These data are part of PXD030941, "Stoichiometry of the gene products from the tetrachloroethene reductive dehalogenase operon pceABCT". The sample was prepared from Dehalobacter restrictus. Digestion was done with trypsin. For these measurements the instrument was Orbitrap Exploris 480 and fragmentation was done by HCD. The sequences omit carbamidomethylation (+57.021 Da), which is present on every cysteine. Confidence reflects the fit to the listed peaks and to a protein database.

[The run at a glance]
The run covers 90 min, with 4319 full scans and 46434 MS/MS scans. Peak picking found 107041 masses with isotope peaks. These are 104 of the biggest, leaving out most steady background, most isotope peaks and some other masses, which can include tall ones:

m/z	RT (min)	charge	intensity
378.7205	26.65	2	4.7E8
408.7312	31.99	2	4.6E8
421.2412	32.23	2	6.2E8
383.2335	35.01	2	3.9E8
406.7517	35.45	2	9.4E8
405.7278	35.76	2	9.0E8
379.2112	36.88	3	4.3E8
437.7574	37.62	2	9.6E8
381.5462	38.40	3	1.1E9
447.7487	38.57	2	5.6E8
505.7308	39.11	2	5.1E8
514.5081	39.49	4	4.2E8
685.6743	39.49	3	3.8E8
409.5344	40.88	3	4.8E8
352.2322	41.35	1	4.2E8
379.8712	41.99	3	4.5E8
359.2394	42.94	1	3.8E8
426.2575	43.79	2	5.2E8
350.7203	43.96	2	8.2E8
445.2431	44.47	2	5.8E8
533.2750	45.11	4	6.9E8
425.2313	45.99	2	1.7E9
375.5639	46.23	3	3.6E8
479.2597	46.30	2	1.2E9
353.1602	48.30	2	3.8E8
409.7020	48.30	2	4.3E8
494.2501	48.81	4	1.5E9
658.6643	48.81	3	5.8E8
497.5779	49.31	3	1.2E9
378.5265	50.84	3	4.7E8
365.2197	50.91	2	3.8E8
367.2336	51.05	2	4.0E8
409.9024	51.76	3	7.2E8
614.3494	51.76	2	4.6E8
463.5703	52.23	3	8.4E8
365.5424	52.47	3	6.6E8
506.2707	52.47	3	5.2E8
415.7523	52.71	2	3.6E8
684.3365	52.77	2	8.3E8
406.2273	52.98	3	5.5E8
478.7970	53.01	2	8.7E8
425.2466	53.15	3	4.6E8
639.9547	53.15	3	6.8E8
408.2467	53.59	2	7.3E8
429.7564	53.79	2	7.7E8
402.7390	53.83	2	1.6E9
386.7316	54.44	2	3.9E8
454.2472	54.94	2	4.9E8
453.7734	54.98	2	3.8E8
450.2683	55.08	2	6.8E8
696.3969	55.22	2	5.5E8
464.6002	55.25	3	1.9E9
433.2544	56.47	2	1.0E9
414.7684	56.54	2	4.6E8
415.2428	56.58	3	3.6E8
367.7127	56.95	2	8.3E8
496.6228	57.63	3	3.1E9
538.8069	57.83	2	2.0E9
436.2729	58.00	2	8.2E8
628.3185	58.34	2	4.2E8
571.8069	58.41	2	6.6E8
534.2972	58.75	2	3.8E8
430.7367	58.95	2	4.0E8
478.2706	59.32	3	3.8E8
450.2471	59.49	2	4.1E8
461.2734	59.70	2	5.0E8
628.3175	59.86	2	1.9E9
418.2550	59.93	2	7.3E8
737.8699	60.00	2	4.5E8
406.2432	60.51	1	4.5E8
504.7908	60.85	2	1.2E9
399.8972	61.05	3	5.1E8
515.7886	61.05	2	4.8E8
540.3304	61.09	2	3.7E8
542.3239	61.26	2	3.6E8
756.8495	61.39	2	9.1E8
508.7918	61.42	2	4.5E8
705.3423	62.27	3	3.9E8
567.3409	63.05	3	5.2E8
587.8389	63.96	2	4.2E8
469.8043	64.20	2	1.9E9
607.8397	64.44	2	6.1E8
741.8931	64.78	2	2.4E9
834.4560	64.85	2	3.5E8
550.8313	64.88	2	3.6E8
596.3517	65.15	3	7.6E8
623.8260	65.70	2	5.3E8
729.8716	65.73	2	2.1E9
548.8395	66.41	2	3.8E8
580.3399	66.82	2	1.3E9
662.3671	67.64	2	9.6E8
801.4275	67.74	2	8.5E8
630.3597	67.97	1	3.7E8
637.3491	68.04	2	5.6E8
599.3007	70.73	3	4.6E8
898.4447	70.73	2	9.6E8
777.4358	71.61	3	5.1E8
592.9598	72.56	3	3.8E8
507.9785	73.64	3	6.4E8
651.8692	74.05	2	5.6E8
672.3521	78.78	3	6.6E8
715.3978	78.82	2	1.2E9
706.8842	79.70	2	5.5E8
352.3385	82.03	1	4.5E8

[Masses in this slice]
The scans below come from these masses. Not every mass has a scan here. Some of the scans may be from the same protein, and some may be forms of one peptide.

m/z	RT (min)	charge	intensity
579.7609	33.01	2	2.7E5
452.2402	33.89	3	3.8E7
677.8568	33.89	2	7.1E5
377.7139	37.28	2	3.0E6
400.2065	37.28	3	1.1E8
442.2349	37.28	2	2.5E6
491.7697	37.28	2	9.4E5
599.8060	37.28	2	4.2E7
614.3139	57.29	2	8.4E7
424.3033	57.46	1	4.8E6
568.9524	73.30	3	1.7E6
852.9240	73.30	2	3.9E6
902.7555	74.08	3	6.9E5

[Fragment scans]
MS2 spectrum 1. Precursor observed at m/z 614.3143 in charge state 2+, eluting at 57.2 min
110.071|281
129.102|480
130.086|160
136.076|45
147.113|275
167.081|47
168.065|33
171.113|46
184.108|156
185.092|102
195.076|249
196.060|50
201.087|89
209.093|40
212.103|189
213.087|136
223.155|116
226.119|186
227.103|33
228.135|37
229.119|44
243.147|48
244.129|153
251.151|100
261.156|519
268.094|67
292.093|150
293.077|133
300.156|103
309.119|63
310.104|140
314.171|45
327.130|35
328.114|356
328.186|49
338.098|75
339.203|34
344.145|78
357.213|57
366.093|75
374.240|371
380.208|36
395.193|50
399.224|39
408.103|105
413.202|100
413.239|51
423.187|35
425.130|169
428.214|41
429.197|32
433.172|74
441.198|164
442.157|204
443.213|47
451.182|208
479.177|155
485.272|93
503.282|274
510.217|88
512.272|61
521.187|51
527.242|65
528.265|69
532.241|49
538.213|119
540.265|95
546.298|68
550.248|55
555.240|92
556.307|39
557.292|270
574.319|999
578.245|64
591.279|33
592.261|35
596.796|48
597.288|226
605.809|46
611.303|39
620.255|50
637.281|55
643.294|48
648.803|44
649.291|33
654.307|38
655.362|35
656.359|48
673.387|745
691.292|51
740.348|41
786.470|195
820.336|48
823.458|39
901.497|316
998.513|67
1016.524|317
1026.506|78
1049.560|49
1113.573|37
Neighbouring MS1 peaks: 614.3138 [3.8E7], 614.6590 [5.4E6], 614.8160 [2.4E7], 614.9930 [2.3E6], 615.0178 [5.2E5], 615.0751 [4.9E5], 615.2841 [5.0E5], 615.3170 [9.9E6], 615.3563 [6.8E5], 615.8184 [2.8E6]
Peaks accounted for:
mz,ion
129.102,y1-H2O
130.086,y1-NH3
147.113,y1
171.113,internal-VA
184.108,a2
185.092,internal-PD-CO
195.076,b2-NH3
201.087,internal-AE
212.103,b2
213.087,internal-PD
228.135,internal-LN
229.119,internal-DL
243.147,y2-H2O
244.129,y2-NH3
261.156,y2
300.156,internal-VAE
309.119,b3-H2O
310.104,b3-NH3
314.171,internal-AEL
327.130,b3
328.114,internal-PDD
328.186,internal-DLV
344.145,internal-DDL
357.213,y3-NH3
374.240,y3
399.224,internal-DLVA
413.239,internal-LVAE
425.130,b4-NH3
428.214,internal-AELN
441.198,internal-PDDL
442.157,b4
443.213,internal-DDLV
485.272,y4-H2O
503.282,y4
527.242,a5
538.213,b5-NH3
540.265,internal-PDDLV
555.240,b5
556.307,y5-H2O
557.292,y10++
574.319,y5
611.303,internal-PDDLVA
637.281,b6-NH3
654.307,b6
656.359,y6-NH3
673.387,y6
786.470,y7
901.497,y8
998.513,y9-H2O
1016.524,y9
1113.573,y10
Proposed peptide: NPDDLVAELNK
Estimated confidence: firm, 99%
Source protein: DUF1858 domain-containing protein (GQ588_11425, A0A857DKF1)

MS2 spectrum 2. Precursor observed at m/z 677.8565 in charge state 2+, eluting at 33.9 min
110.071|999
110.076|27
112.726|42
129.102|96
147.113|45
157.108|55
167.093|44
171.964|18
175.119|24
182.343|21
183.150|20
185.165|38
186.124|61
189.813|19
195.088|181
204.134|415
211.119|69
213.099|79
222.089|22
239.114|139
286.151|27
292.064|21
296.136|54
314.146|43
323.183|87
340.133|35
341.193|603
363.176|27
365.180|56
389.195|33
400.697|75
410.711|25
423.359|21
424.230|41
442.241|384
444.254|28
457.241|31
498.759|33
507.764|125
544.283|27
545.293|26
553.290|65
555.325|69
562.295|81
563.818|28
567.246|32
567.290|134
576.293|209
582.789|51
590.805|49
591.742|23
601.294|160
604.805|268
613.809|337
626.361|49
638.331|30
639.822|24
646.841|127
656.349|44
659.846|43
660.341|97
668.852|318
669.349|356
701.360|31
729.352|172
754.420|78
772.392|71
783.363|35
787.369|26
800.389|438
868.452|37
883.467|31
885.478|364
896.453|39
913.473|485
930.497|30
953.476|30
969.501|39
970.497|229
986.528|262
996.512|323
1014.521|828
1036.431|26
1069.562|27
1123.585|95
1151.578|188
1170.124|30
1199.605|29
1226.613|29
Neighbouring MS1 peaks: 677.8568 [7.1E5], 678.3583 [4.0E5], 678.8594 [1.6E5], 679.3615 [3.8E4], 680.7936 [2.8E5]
Peaks accounted for:
mz,ion
110.071,imm. H
129.102,y1-H2O
147.113,y1
167.093,internal-HG-CO
186.124,y2-H2O
195.088,internal-HG
204.134,y2
211.119,internal-TH-CO
239.114,internal-TH
286.151,b2
296.136,internal-THG
323.183,y3-H2O
341.193,y3
365.180,b7++
400.697,b8++
424.230,y4-H2O
442.241,y4
457.241,b9++
498.759,b10-H2O++
507.764,b10++
555.325,y5
567.290,b11-H2O++
576.293,b11++
590.805,y12-H2O++
601.294,b5
604.805,b12++
626.361,y6
668.852,p-H2O++
669.349,p-NH3++
701.360,a7
729.352,b7
754.420,y8
772.392,a8
783.363,b8-NH3
800.389,b8
883.467,y9
885.478,a9
896.453,b9-NH3
913.473,b9
986.528,a10
996.512,b10-H2O
1014.521,b10
1069.562,y11
1123.585,a11
1151.578,b11
Proposed peptide: RESVEGAAITHGK
Estimated confidence: good, 95%
Source protein: DUF1858 domain-containing protein (GQ588_11425, A0A857DKF1)

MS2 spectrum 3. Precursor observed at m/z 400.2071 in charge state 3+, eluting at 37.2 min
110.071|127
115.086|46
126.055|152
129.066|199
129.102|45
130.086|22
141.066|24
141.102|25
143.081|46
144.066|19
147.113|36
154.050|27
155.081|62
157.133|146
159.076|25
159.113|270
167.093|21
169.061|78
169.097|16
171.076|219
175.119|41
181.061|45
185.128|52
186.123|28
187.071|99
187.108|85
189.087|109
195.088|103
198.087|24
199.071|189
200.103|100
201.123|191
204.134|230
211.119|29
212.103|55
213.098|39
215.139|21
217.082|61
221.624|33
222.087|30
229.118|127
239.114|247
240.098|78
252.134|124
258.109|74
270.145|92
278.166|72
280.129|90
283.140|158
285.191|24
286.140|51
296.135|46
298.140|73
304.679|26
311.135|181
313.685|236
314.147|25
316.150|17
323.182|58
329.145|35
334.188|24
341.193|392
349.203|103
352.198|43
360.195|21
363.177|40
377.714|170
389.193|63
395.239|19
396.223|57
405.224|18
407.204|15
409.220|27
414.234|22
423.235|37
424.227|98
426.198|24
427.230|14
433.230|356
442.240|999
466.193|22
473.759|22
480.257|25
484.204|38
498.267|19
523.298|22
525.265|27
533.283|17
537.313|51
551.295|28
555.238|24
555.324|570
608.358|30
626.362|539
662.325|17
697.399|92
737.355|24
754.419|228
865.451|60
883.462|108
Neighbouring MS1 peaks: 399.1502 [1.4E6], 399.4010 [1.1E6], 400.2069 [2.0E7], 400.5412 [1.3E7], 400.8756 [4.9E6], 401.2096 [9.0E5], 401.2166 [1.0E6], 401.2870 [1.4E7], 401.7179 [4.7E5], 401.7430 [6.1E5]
Against scan 2, this peptide measures about 156.10 Da lighter. The peaks in common include scan 2's y1, y2, y3, y4, y5, y6, y8 and y9.
Peaks accounted for:
mz,ion
110.071,imm. H
115.086,internal-AA-CO
129.066,internal-GA
129.102,y1-H2O
130.086,y1-NH3
143.081,internal-AA
147.113,y1
157.133,internal-AI-CO
159.076,internal-EG-CO
167.093,internal-HG-CO
169.061,internal-EG-H2O
185.128,internal-AI
186.123,y2-H2O
187.071,internal-EG
187.108,y2-NH3
189.087,a2
195.088,internal-HG
199.071,b2-H2O
200.103,internal-GAA
201.123,internal-VE-CO
204.134,y2
211.119,internal-TH-CO
215.139,internal-IT
217.082,b2
221.624,y4++
229.118,internal-VE
239.114,internal-TH
240.098,internal-EGA-H2O
258.109,internal-EGA
278.166,y5++
286.140,internal-VEG
296.135,internal-THG
298.140,b3-H2O
304.679,y6-H2O++
313.685,y6++
316.150,b3
323.182,y3-H2O
329.145,internal-EGAA
334.188,internal-ITH-H2O
341.193,y3
349.203,y7++
352.198,internal-ITH
377.714,y8++
409.220,internal-ITHG
423.235,internal-AITH
424.227,y4-H2O
433.230,y9-H2O++
442.240,y4
484.204,b5-H2O
537.313,y5-H2O
555.238,b6-H2O
555.324,y5
626.362,y6
697.399,y7
754.419,y8
865.451,y9-H2O
883.462,y9
Proposed peptide: ESVEGAAITHGK
Estimated confidence: firm, 99%
Source protein: DUF1858 domain-containing protein (GQ588_11425, A0A857DKF1)

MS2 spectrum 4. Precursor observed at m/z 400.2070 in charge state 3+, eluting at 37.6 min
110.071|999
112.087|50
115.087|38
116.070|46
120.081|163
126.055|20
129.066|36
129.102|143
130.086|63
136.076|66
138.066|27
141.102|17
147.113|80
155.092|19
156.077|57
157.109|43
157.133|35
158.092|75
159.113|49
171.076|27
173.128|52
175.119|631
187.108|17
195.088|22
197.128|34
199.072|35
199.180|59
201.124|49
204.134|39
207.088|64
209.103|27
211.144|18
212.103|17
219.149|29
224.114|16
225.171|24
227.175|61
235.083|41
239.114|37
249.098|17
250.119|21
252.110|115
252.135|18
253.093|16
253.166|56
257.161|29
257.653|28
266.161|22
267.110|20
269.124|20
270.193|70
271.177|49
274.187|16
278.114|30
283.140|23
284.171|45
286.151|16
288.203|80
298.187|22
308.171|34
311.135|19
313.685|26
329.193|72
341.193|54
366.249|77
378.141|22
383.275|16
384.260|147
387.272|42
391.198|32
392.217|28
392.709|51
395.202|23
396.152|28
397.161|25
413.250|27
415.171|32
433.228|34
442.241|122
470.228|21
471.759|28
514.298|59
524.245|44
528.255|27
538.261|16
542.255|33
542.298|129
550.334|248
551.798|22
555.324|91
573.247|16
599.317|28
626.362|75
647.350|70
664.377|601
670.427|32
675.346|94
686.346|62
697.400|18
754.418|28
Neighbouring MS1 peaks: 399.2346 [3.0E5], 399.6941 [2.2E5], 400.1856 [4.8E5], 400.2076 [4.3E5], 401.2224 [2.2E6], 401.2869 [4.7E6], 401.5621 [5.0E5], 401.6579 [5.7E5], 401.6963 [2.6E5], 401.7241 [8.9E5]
Same precursor as scan 3 and at about the same time. The peaks in common include that scan's y2, y3, y4, y5, y6, y6++, y7 and y8.
Peaks accounted for:
mz,ion
110.071,imm. H
129.102,y1-H2O
130.086,y1-NH3
147.113,y1
187.108,y2-NH3
199.072,b2-H2O
204.134,y2
313.685,y6++
341.193,y3
433.228,y9-H2O++
442.241,y4
555.324,y5
573.247,b6
626.362,y6
697.400,y7
754.418,y8
Proposed peptide: ESVEGAAITHGK
Estimated confidence: firm, 99%
Source protein: DUF1858 domain-containing protein (GQ588_11425, A0A857DKF1)

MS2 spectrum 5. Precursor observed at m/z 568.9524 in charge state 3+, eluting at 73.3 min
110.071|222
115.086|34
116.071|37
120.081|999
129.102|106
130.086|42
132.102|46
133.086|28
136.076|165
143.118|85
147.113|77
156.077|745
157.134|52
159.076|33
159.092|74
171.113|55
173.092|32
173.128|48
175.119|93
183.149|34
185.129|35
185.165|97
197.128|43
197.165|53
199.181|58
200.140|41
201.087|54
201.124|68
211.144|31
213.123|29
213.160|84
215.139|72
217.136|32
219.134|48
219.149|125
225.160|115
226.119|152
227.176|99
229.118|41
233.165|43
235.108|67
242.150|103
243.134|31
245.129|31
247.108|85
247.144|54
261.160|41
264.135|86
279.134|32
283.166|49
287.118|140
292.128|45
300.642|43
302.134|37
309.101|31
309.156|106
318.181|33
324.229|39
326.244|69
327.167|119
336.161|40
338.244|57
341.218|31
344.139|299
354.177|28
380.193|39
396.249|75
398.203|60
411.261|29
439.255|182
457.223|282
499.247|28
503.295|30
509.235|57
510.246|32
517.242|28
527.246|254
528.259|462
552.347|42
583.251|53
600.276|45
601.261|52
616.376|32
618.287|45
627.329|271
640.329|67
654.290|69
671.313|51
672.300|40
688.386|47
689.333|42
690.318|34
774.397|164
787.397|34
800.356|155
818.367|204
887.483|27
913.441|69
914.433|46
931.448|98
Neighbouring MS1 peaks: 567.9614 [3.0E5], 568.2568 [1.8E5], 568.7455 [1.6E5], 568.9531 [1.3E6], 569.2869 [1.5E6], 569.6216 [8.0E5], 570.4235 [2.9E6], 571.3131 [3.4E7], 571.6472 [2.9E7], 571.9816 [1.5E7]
Peaks accounted for:
mz,ion
110.071,imm. H
120.081,imm. F
136.076,imm. Y
143.118,internal-VA-CO
156.077,y1
157.134,internal-AL-CO
171.113,internal-VA
173.092,internal-TA
185.129,internal-AL
201.087,internal-AE
215.139,internal-EI-CO
219.149,internal-FV-CO
226.119,internal-PQ
229.118,y4++
233.165,internal-IF-CO
242.150,internal-ALG
243.134,internal-EI
247.144,internal-FV
261.160,internal-IF
264.135,a2
287.118,y2
292.128,b2
302.134,internal-TAE
309.156,internal-PQT-H2O
318.181,internal-FVA
327.167,internal-PQT
341.218,internal-VALG
344.139,y3
398.203,internal-PQTA
457.223,y4
517.242,b4
527.246,internal-PQTAE
528.259,y5
600.276,b5-H2O
601.261,b5-NH3
618.287,b5
627.329,y6
640.329,internal-PQTAEI
671.313,b6-H2O
672.300,b6-NH3
689.333,b6
774.397,y7
800.356,b7-H2O
818.367,b7
887.483,y8
913.441,b8-H2O
914.433,b8-NH3
931.448,b8
Proposed peptide: QYPQTAEIFVALGMH
Estimated confidence: firm, 99%
Source protein: DUF1858 domain-containing protein (GQ588_11425, A0A857DKF1)

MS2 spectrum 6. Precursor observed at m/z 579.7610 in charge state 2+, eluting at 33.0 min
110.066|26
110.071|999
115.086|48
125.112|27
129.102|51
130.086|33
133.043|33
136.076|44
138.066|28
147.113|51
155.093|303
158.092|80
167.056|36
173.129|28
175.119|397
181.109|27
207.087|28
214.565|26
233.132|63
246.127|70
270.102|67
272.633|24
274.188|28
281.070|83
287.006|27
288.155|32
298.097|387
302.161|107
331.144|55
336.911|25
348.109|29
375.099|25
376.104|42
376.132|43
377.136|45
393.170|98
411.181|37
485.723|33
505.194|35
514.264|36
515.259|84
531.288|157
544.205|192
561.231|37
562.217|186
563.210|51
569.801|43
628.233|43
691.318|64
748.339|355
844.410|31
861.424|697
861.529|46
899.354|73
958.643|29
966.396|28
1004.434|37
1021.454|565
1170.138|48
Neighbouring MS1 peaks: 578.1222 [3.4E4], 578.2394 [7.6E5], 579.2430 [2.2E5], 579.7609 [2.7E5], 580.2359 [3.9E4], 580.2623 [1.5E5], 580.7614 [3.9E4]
Peaks accounted for:
mz,ion
110.071,imm. H
133.043,imm. C(cam)
158.092,y1-NH3
175.119,y1
270.102,a2
298.097,b2
331.144,internal-CLG
393.170,b3-H2O
411.181,b3
514.264,y5-NH3
531.288,y5
628.233,b5
691.318,y6
748.339,y7
861.424,y8
966.396,b9-H2O
1004.434,y9-NH3
1021.454,y9
Proposed peptide: HCLGCPSATR
Estimated confidence: firm, 99%
Source protein: DUF1858 domain-containing protein (GQ588_11425, A0A857DKF1)

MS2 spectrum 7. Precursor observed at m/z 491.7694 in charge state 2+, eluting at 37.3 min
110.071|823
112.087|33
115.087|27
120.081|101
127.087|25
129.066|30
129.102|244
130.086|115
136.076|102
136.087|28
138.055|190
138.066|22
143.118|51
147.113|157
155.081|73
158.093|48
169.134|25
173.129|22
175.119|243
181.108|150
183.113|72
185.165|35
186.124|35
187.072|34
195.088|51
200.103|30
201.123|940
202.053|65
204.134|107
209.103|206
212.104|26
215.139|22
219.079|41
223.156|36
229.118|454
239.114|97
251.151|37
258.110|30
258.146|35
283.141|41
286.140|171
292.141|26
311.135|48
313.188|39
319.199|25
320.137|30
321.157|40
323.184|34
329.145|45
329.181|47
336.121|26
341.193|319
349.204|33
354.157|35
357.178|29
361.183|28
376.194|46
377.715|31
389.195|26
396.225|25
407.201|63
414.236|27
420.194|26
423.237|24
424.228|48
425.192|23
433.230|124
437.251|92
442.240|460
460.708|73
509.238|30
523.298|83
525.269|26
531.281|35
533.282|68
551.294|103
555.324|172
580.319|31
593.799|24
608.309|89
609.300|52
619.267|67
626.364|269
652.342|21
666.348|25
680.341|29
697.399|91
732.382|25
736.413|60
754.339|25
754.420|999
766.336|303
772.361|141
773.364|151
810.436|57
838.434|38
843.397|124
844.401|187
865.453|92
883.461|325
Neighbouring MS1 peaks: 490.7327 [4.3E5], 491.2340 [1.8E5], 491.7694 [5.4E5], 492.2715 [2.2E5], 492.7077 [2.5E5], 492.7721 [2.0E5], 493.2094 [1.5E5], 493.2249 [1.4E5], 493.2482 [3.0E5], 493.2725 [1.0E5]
Relative to scan 4, this peptide measures about 216.07 Da lighter. The two peak together, so the shorter may have broken off the longer in the ion source. The peaks in common include scan 4's y1, y2, y3, y4, y5, y6, y7 and y8. Shifted by that mass: scan 4's b6 to 357.178 (b4 here).
Peaks accounted for:
mz,ion
110.071,imm. H
129.066,internal-GA
129.102,y1-H2O
130.086,y1-NH3
147.113,y1
186.124,y2-H2O
187.072,internal-EG
195.088,internal-HG
200.103,internal-GAA
201.123,a2
204.134,y2
215.139,internal-IT
229.118,b2
239.114,internal-TH
258.110,internal-EGA
258.146,a3
286.140,b3
313.188,internal-GAAI
323.184,y3-H2O
329.145,internal-EGAA
329.181,a4
341.193,y3
349.204,y7++
357.178,b4
377.715,y8++
423.237,internal-AITH
424.228,y4-H2O
433.230,y9-H2O++
442.240,y4
555.324,y5
626.364,y6
697.399,y7
736.413,y8-H2O
754.420,y8
865.453,y9-H2O
883.461,y9
Proposed peptide: VEGAAITHGK
Estimated confidence: firm, 99%
Source protein: DUF1858 domain-containing protein (GQ588_11425, A0A857DKF1)

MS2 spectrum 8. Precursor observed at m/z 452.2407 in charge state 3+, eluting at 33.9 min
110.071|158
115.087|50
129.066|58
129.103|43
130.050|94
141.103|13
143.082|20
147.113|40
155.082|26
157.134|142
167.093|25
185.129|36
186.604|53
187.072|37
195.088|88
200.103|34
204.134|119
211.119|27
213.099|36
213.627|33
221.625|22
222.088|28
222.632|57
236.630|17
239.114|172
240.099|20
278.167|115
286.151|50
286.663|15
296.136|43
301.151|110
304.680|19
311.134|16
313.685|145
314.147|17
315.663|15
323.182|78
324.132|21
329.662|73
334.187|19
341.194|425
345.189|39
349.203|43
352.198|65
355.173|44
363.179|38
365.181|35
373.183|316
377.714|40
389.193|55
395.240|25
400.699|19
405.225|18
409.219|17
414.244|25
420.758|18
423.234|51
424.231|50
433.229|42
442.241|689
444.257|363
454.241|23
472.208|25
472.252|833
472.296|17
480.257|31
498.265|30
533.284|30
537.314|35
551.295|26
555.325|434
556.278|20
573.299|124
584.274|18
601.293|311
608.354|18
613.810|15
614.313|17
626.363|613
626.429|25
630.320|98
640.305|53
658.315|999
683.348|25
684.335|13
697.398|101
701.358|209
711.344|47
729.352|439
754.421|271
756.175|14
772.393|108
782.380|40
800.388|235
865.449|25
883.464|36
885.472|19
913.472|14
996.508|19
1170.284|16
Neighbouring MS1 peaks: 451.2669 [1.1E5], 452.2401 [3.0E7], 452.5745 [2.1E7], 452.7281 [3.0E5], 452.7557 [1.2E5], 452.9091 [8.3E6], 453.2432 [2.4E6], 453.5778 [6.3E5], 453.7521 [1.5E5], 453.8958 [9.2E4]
Same neutral mass as scan 2, in a different charge state and at about the same time. The peaks in common include scan 2's y1, y2, y3, y4, y5, y6, y8 and y9.
Peaks accounted for:
mz,ion
110.071,imm. H
115.087,internal-AA-CO
129.066,internal-GA
129.103,y1-H2O
143.082,internal-AA
147.113,y1
157.134,internal-AI-CO
167.093,internal-HG-CO
185.129,internal-AI
187.072,internal-EG
195.088,internal-HG
200.103,internal-GAA
204.134,y2
211.119,internal-TH-CO
221.625,y4++
236.630,b4++
239.114,internal-TH
278.167,y5++
286.151,b2
296.136,internal-THG
301.151,b5++
304.680,y6-H2O++
313.685,y6++
323.182,y3-H2O
329.662,b6++
334.187,internal-ITH-H2O
341.194,y3
345.189,a3
349.203,y7++
352.198,internal-ITH
355.173,b3-H2O
365.181,b7++
373.183,b3
377.714,y8++
400.699,b8++
409.219,internal-ITHG
423.234,internal-AITH
424.231,y4-H2O
433.229,y9-H2O++
442.241,y4
444.257,a4
454.241,b4-H2O
472.252,b4
537.314,y5-H2O
555.325,y5
573.299,a5
601.293,b5
608.354,y6-H2O
626.363,y6
630.320,a6
640.305,b6-H2O
658.315,b6
697.398,y7
701.358,a7
711.344,b7-H2O
729.352,b7
754.421,y8
772.393,a8
782.380,b8-H2O
800.388,b8
865.449,y9-H2O
883.464,y9
913.472,b9
996.508,b10-H2O
Proposed peptide: RESVEGAAITHGK
Estimated confidence: firm, 99%
Source protein: DUF1858 domain-containing protein (GQ588_11425, A0A857DKF1)

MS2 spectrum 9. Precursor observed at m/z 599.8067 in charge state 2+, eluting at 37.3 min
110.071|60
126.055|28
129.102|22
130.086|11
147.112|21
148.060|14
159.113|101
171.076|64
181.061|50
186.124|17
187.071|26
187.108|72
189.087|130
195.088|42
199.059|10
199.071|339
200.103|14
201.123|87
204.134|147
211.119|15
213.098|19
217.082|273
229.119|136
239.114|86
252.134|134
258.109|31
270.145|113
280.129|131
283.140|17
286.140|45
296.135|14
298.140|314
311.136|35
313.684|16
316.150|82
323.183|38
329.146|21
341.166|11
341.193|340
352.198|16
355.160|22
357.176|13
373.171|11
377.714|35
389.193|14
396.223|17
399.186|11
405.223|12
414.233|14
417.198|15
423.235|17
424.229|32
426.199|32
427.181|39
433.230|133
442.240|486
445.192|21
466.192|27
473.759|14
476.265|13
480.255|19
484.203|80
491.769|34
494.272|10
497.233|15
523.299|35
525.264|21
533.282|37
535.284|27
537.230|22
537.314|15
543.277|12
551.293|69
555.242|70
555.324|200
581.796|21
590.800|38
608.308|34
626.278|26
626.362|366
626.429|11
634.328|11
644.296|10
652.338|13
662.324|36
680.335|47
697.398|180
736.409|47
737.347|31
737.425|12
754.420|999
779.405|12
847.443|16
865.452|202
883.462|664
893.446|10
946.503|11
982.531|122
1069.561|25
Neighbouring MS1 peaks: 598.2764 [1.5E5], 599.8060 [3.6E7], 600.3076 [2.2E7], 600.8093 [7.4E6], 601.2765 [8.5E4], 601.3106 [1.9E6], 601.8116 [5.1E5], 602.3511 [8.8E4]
The same neutral mass as scan 4, at another charge and at about the same time. Shared peaks include that scan's y2, y3, y4, y5, y6, y6++, y7 and y8.
Peaks accounted for:
mz,ion
110.071,imm. H
129.102,y1-H2O
130.086,y1-NH3
147.112,y1
186.124,y2-H2O
187.071,internal-EG
187.108,y2-NH3
189.087,a2
195.088,internal-HG
199.071,b2-H2O
200.103,internal-GAA
201.123,internal-VE-CO
204.134,y2
211.119,internal-TH-CO
217.082,b2
229.119,internal-VE
239.114,internal-TH
258.109,internal-EGA
286.140,internal-VEG
296.135,internal-THG
298.140,b3-H2O
313.684,y6++
316.150,b3
323.183,y3-H2O
329.146,internal-EGAA
341.193,y3
352.198,internal-ITH
357.176,internal-VEGA
373.171,internal-SVEG
377.714,y8++
417.198,a4
423.235,internal-AITH
424.229,y4-H2O
427.181,b4-H2O
433.230,y9-H2O++
442.240,y4
445.192,b4
484.203,b5-H2O
491.769,y10++
535.284,y11++
537.314,y5-H2O
555.242,b6-H2O
555.324,y5
590.800,p-H2O++
626.278,b7-H2O
626.362,y6
697.398,y7
736.409,y8-H2O
754.420,y8
865.452,y9-H2O
883.462,y9
982.531,y10
1069.561,y11
Proposed peptide: ESVEGAAITHGK
Estimated confidence: firm, 99%
Source protein: DUF1858 domain-containing protein (GQ588_11425, A0A857DKF1)

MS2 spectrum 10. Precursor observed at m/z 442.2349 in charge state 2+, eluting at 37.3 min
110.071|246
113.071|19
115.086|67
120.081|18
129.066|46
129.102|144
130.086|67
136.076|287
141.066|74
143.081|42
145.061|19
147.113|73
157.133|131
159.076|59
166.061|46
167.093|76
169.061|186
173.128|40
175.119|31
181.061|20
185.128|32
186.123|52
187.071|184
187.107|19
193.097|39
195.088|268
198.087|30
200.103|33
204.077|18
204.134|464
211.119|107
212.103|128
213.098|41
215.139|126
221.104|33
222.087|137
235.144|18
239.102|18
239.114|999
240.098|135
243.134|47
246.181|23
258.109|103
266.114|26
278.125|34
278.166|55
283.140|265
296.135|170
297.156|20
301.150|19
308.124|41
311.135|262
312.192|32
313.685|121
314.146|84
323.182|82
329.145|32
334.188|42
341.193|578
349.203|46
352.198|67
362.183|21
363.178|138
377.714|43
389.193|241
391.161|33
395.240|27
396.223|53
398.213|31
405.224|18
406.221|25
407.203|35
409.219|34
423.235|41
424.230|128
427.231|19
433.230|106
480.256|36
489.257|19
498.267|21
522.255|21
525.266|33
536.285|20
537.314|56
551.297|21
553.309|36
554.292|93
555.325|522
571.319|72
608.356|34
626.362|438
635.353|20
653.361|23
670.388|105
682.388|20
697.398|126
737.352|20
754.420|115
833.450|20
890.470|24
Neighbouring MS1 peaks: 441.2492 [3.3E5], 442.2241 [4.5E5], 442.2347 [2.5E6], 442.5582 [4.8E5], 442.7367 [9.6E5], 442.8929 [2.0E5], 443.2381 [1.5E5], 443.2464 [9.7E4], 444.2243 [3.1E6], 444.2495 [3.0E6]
Peaks accounted for:
mz,ion
110.071,imm. H
115.086,internal-AA-CO
129.066,internal-GA
129.102,y1-H2O
130.086,y1-NH3
143.081,internal-AA
147.113,y1
157.133,internal-AI-CO
159.076,a2
167.093,internal-HG-CO
169.061,b2-H2O
185.128,internal-AI
186.123,y2-H2O
187.071,b2
187.107,y2-NH3
195.088,internal-HG
200.103,internal-GAA
204.134,y2
211.119,internal-TH-CO
215.139,internal-IT
221.104,internal-TH-H2O
239.114,internal-TH
240.098,b3-H2O
258.109,b3
278.125,internal-THG-H2O
278.166,y5++
296.135,internal-THG
301.150,a4
311.135,b4-H2O
313.685,y6++
323.182,y3-H2O
329.145,b4
334.188,internal-ITH-H2O
341.193,y3
349.203,y7++
352.198,internal-ITH
377.714,y8++
409.219,internal-ITHG
423.235,internal-AITH
424.230,y4-H2O
433.230,p-H2O++
525.266,b6-H2O
537.314,y5-H2O
555.325,y5
608.356,y6-H2O
626.362,y6
697.398,y7
737.352,b8
754.420,y8
Proposed peptide: EGAAITHGK
Estimated confidence: tentative, 50%
Other contenders: EGAALTHGK (tentative, 50%)
Mass alone cannot separate the I and L versions.
Source protein: DUF1858 domain-containing protein (GQ588_11425, A0A857DKF1)

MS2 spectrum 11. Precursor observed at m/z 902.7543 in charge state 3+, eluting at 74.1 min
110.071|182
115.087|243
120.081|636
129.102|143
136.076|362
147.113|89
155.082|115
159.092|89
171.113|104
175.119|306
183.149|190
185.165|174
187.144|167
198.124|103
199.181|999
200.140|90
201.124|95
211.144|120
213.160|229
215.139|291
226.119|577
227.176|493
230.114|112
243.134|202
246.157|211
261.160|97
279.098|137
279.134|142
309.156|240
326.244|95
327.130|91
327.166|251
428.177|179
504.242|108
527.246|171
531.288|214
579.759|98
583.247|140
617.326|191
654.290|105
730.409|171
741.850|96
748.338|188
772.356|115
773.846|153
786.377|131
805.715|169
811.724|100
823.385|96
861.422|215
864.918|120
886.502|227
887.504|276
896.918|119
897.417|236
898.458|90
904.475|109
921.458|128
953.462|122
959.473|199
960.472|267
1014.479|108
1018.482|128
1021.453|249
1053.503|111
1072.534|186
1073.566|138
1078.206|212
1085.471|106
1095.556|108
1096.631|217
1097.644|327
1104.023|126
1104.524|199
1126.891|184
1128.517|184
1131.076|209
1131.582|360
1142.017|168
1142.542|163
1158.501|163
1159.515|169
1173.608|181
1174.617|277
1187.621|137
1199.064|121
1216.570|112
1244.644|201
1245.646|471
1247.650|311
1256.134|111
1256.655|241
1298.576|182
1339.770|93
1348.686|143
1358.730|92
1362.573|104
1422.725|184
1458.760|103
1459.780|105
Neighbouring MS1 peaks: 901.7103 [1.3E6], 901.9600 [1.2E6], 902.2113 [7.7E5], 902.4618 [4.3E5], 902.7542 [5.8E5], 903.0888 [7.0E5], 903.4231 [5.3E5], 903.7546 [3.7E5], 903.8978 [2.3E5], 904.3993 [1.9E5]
Relative to scan 6, this peptide measures about 1547.73 Da heavier. Shared peaks include scan 6's y1, y5, y7, y8 and y9.
Peaks accounted for:
mz,ion
110.071,imm. H
120.081,imm. F
136.076,imm. Y
175.119,y1
309.156,internal-PQT-H2O
327.166,internal-PQT
527.246,internal-PQTAE
531.288,y5
579.759,y10++
583.247,b5-H2O
654.290,b6-H2O
741.850,y14-CH4SO++
748.338,y7
773.846,y14++
823.385,y15++
861.422,y8
864.918,y16-CH4SO++
896.918,y16++
897.417,y16++ M+1
921.458,y17-CH4SO++
953.462,y17++
1021.453,y9
1053.503,y19++
1104.023,y20++
1104.524,y20++ M+1
1142.542,b10-H2O
1158.501,y10
1159.515,y10 M+1
1216.570,y22++
1298.576,y12-CH4SO
1362.573,y12
Proposed peptide: [Gln->pyro-Glu]-QYPQTAEIFVALGM[Oxidation]HCLGCPSATR
Estimated confidence: firm, 99%
Source protein: DUF1858 domain-containing protein (GQ588_11425, A0A857DKF1)
Another precursor seems to contribute: ILFSNDAFGQHIASTERFDDELPLGVILEEAR (4+, m/z 901.46): b2 227.176, y2 246.157, y4 504.242, y5 617.326, y6 730.409, y8 886.502, y10 1096.631

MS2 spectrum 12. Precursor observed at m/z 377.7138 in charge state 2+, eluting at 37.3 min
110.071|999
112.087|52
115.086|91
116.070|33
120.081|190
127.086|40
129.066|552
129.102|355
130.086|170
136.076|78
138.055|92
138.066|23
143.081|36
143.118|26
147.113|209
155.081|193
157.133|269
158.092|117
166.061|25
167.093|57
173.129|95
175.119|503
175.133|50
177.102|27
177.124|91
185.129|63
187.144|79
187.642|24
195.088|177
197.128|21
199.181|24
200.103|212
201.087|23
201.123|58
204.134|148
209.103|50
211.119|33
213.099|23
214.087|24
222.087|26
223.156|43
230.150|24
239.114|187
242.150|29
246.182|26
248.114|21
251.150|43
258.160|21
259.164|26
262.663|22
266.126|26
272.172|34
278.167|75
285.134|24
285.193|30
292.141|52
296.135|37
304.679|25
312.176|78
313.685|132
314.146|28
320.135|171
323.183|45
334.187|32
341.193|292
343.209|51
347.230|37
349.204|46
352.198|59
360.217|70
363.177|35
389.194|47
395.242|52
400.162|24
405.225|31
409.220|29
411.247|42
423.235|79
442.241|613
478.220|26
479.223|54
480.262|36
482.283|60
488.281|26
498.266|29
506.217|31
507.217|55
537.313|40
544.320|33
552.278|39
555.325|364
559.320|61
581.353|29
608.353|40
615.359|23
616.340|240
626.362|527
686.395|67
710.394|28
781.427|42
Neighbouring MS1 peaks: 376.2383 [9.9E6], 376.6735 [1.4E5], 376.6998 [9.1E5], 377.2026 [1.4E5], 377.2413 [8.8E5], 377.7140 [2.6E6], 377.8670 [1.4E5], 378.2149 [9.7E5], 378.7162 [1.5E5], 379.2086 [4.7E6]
Peaks accounted for:
mz,ion
110.071,imm. H
115.086,internal-AA-CO
129.066,b2
129.102,y1-H2O
130.086,y1-NH3
143.081,internal-AA
147.113,y1
157.133,internal-AI-CO
167.093,internal-HG-CO
185.129,internal-AI
195.088,internal-HG
200.103,b3
204.134,y2
211.119,internal-TH-CO
239.114,internal-TH
278.167,y5++
296.135,internal-THG
304.679,y6-H2O++
313.685,y6++
323.183,y3-H2O
334.187,internal-ITH-H2O
341.193,y3
349.204,y7++
352.198,internal-ITH
409.220,internal-ITHG
423.235,internal-AITH
442.241,y4
537.313,y5-H2O
555.325,y5
608.353,y6-H2O
626.362,y6
Proposed peptide: GAAITHGK
Estimated confidence: tentative, 50%
Other contenders: GAALTHGK (tentative, 50%)
Mass alone cannot separate the I and L versions.
Source protein: DUF1858 domain-containing protein (GQ588_11425, A0A857DKF1)

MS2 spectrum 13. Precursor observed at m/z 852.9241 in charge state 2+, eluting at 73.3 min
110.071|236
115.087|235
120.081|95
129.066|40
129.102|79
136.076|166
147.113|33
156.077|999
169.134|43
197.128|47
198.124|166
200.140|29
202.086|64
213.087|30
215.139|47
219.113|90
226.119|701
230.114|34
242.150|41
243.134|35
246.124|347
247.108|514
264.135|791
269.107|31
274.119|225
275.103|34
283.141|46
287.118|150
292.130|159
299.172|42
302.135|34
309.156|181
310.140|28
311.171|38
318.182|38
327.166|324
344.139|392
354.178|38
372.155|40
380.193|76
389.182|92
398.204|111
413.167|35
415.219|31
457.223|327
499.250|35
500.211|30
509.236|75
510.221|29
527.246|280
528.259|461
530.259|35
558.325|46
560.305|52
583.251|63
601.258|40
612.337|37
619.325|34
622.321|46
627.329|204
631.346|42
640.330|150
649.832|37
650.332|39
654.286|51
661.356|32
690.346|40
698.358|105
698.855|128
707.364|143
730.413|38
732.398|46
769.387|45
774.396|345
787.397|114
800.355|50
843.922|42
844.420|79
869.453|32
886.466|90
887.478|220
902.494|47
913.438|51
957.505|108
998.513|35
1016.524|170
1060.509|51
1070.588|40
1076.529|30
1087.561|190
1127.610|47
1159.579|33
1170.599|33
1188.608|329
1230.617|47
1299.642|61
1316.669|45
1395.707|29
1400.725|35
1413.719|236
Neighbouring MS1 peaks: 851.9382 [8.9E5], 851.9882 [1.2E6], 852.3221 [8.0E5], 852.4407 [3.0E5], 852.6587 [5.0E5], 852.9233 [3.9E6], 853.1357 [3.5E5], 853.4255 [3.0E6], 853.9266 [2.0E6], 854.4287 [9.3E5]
Same neutral mass as scan 5, in a different charge state and at about the same time. The peaks in common include scan 5's y1, y2, y3, y4, y5, y6, y7 and y8.
Peaks accounted for:
mz,ion
110.071,imm. H
120.081,imm. F
136.076,imm. Y
156.077,y1
198.124,internal-PQ-CO
215.139,internal-EI-CO
226.119,internal-PQ
230.114,internal-QT
242.150,internal-ALG
243.134,internal-EI
264.135,a2
269.107,y2-H2O
274.119,b2-H2O
275.103,b2-NH3
287.118,y2
292.130,b2
302.135,internal-TAE
309.156,internal-PQT-H2O
318.182,internal-FVA
327.166,internal-PQT
344.139,y3
372.155,b3-NH3
389.182,b3
398.204,internal-PQTA
415.219,internal-TAEI
457.223,y4
500.211,b4-NH3
527.246,internal-PQTAE
528.259,y5
601.258,b5-NH3
627.329,y6
640.330,internal-PQTAEI
649.832,y12-H2O++
650.332,y12-H2O++ M+1
698.358,y13-H2O++
698.855,y13-NH3++
707.364,y13++
774.396,y7
800.355,b7-H2O
843.922,p-H2O++
844.420,p-H2O++ M+1
887.478,y8
913.438,b8-H2O
998.513,y9-H2O
1016.524,y9
1060.509,b9-H2O
1087.561,y10
1159.579,b10-H2O
1170.599,y11-H2O
1188.608,y11
1230.617,b11-H2O
1299.642,y12-NH3
1316.669,y12
1395.707,y13-H2O
1400.725,b13-H2O
1413.719,y13
Proposed peptide: QYPQTAEIFVALGMH
Estimated confidence: firm, 99%
Source protein: DUF1858 domain-containing protein (GQ588_11425, A0A857DKF1)

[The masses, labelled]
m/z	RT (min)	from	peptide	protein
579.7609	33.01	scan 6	HCLGCPSATR	DUF1858 domain-containing protein (A0A857DKF1)
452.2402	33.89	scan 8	RESVEGAAITHGK	DUF1858 domain-containing protein (A0A857DKF1)
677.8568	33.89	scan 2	RESVEGAAITHGK	DUF1858 domain-containing protein (A0A857DKF1)
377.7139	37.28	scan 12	GAAITHGK (I or L uncertain)	DUF1858 domain-containing protein (A0A857DKF1)
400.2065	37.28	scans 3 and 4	ESVEGAAITHGK	DUF1858 domain-containing protein (A0A857DKF1)
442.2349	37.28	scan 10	EGAAITHGK (I or L uncertain)	DUF1858 domain-containing protein (A0A857DKF1)
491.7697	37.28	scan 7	VEGAAITHGK	DUF1858 domain-containing protein (A0A857DKF1)
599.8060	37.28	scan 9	ESVEGAAITHGK	DUF1858 domain-containing protein (A0A857DKF1)
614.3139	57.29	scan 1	NPDDLVAELNK	DUF1858 domain-containing protein (A0A857DKF1)
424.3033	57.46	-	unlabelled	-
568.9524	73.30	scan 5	QYPQTAEIFVALGMH	DUF1858 domain-containing protein (A0A857DKF1)
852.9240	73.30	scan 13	QYPQTAEIFVALGMH	DUF1858 domain-containing protein (A0A857DKF1)
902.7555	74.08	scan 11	[Gln->pyro-Glu]-QYPQTAEIFVALGM[Oxidation]HCLGCPSATR	DUF1858 domain-containing protein (A0A857DKF1)

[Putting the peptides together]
- Scans 1, 2, 3, 4, 5, 6, 7, 8, 9, 10, 11, 12 and 13: 9 peptides of DUF1858 domain-containing protein (GQ588_11425, A0A857DKF1). These scans cover residues 14-60 of its 64 residues.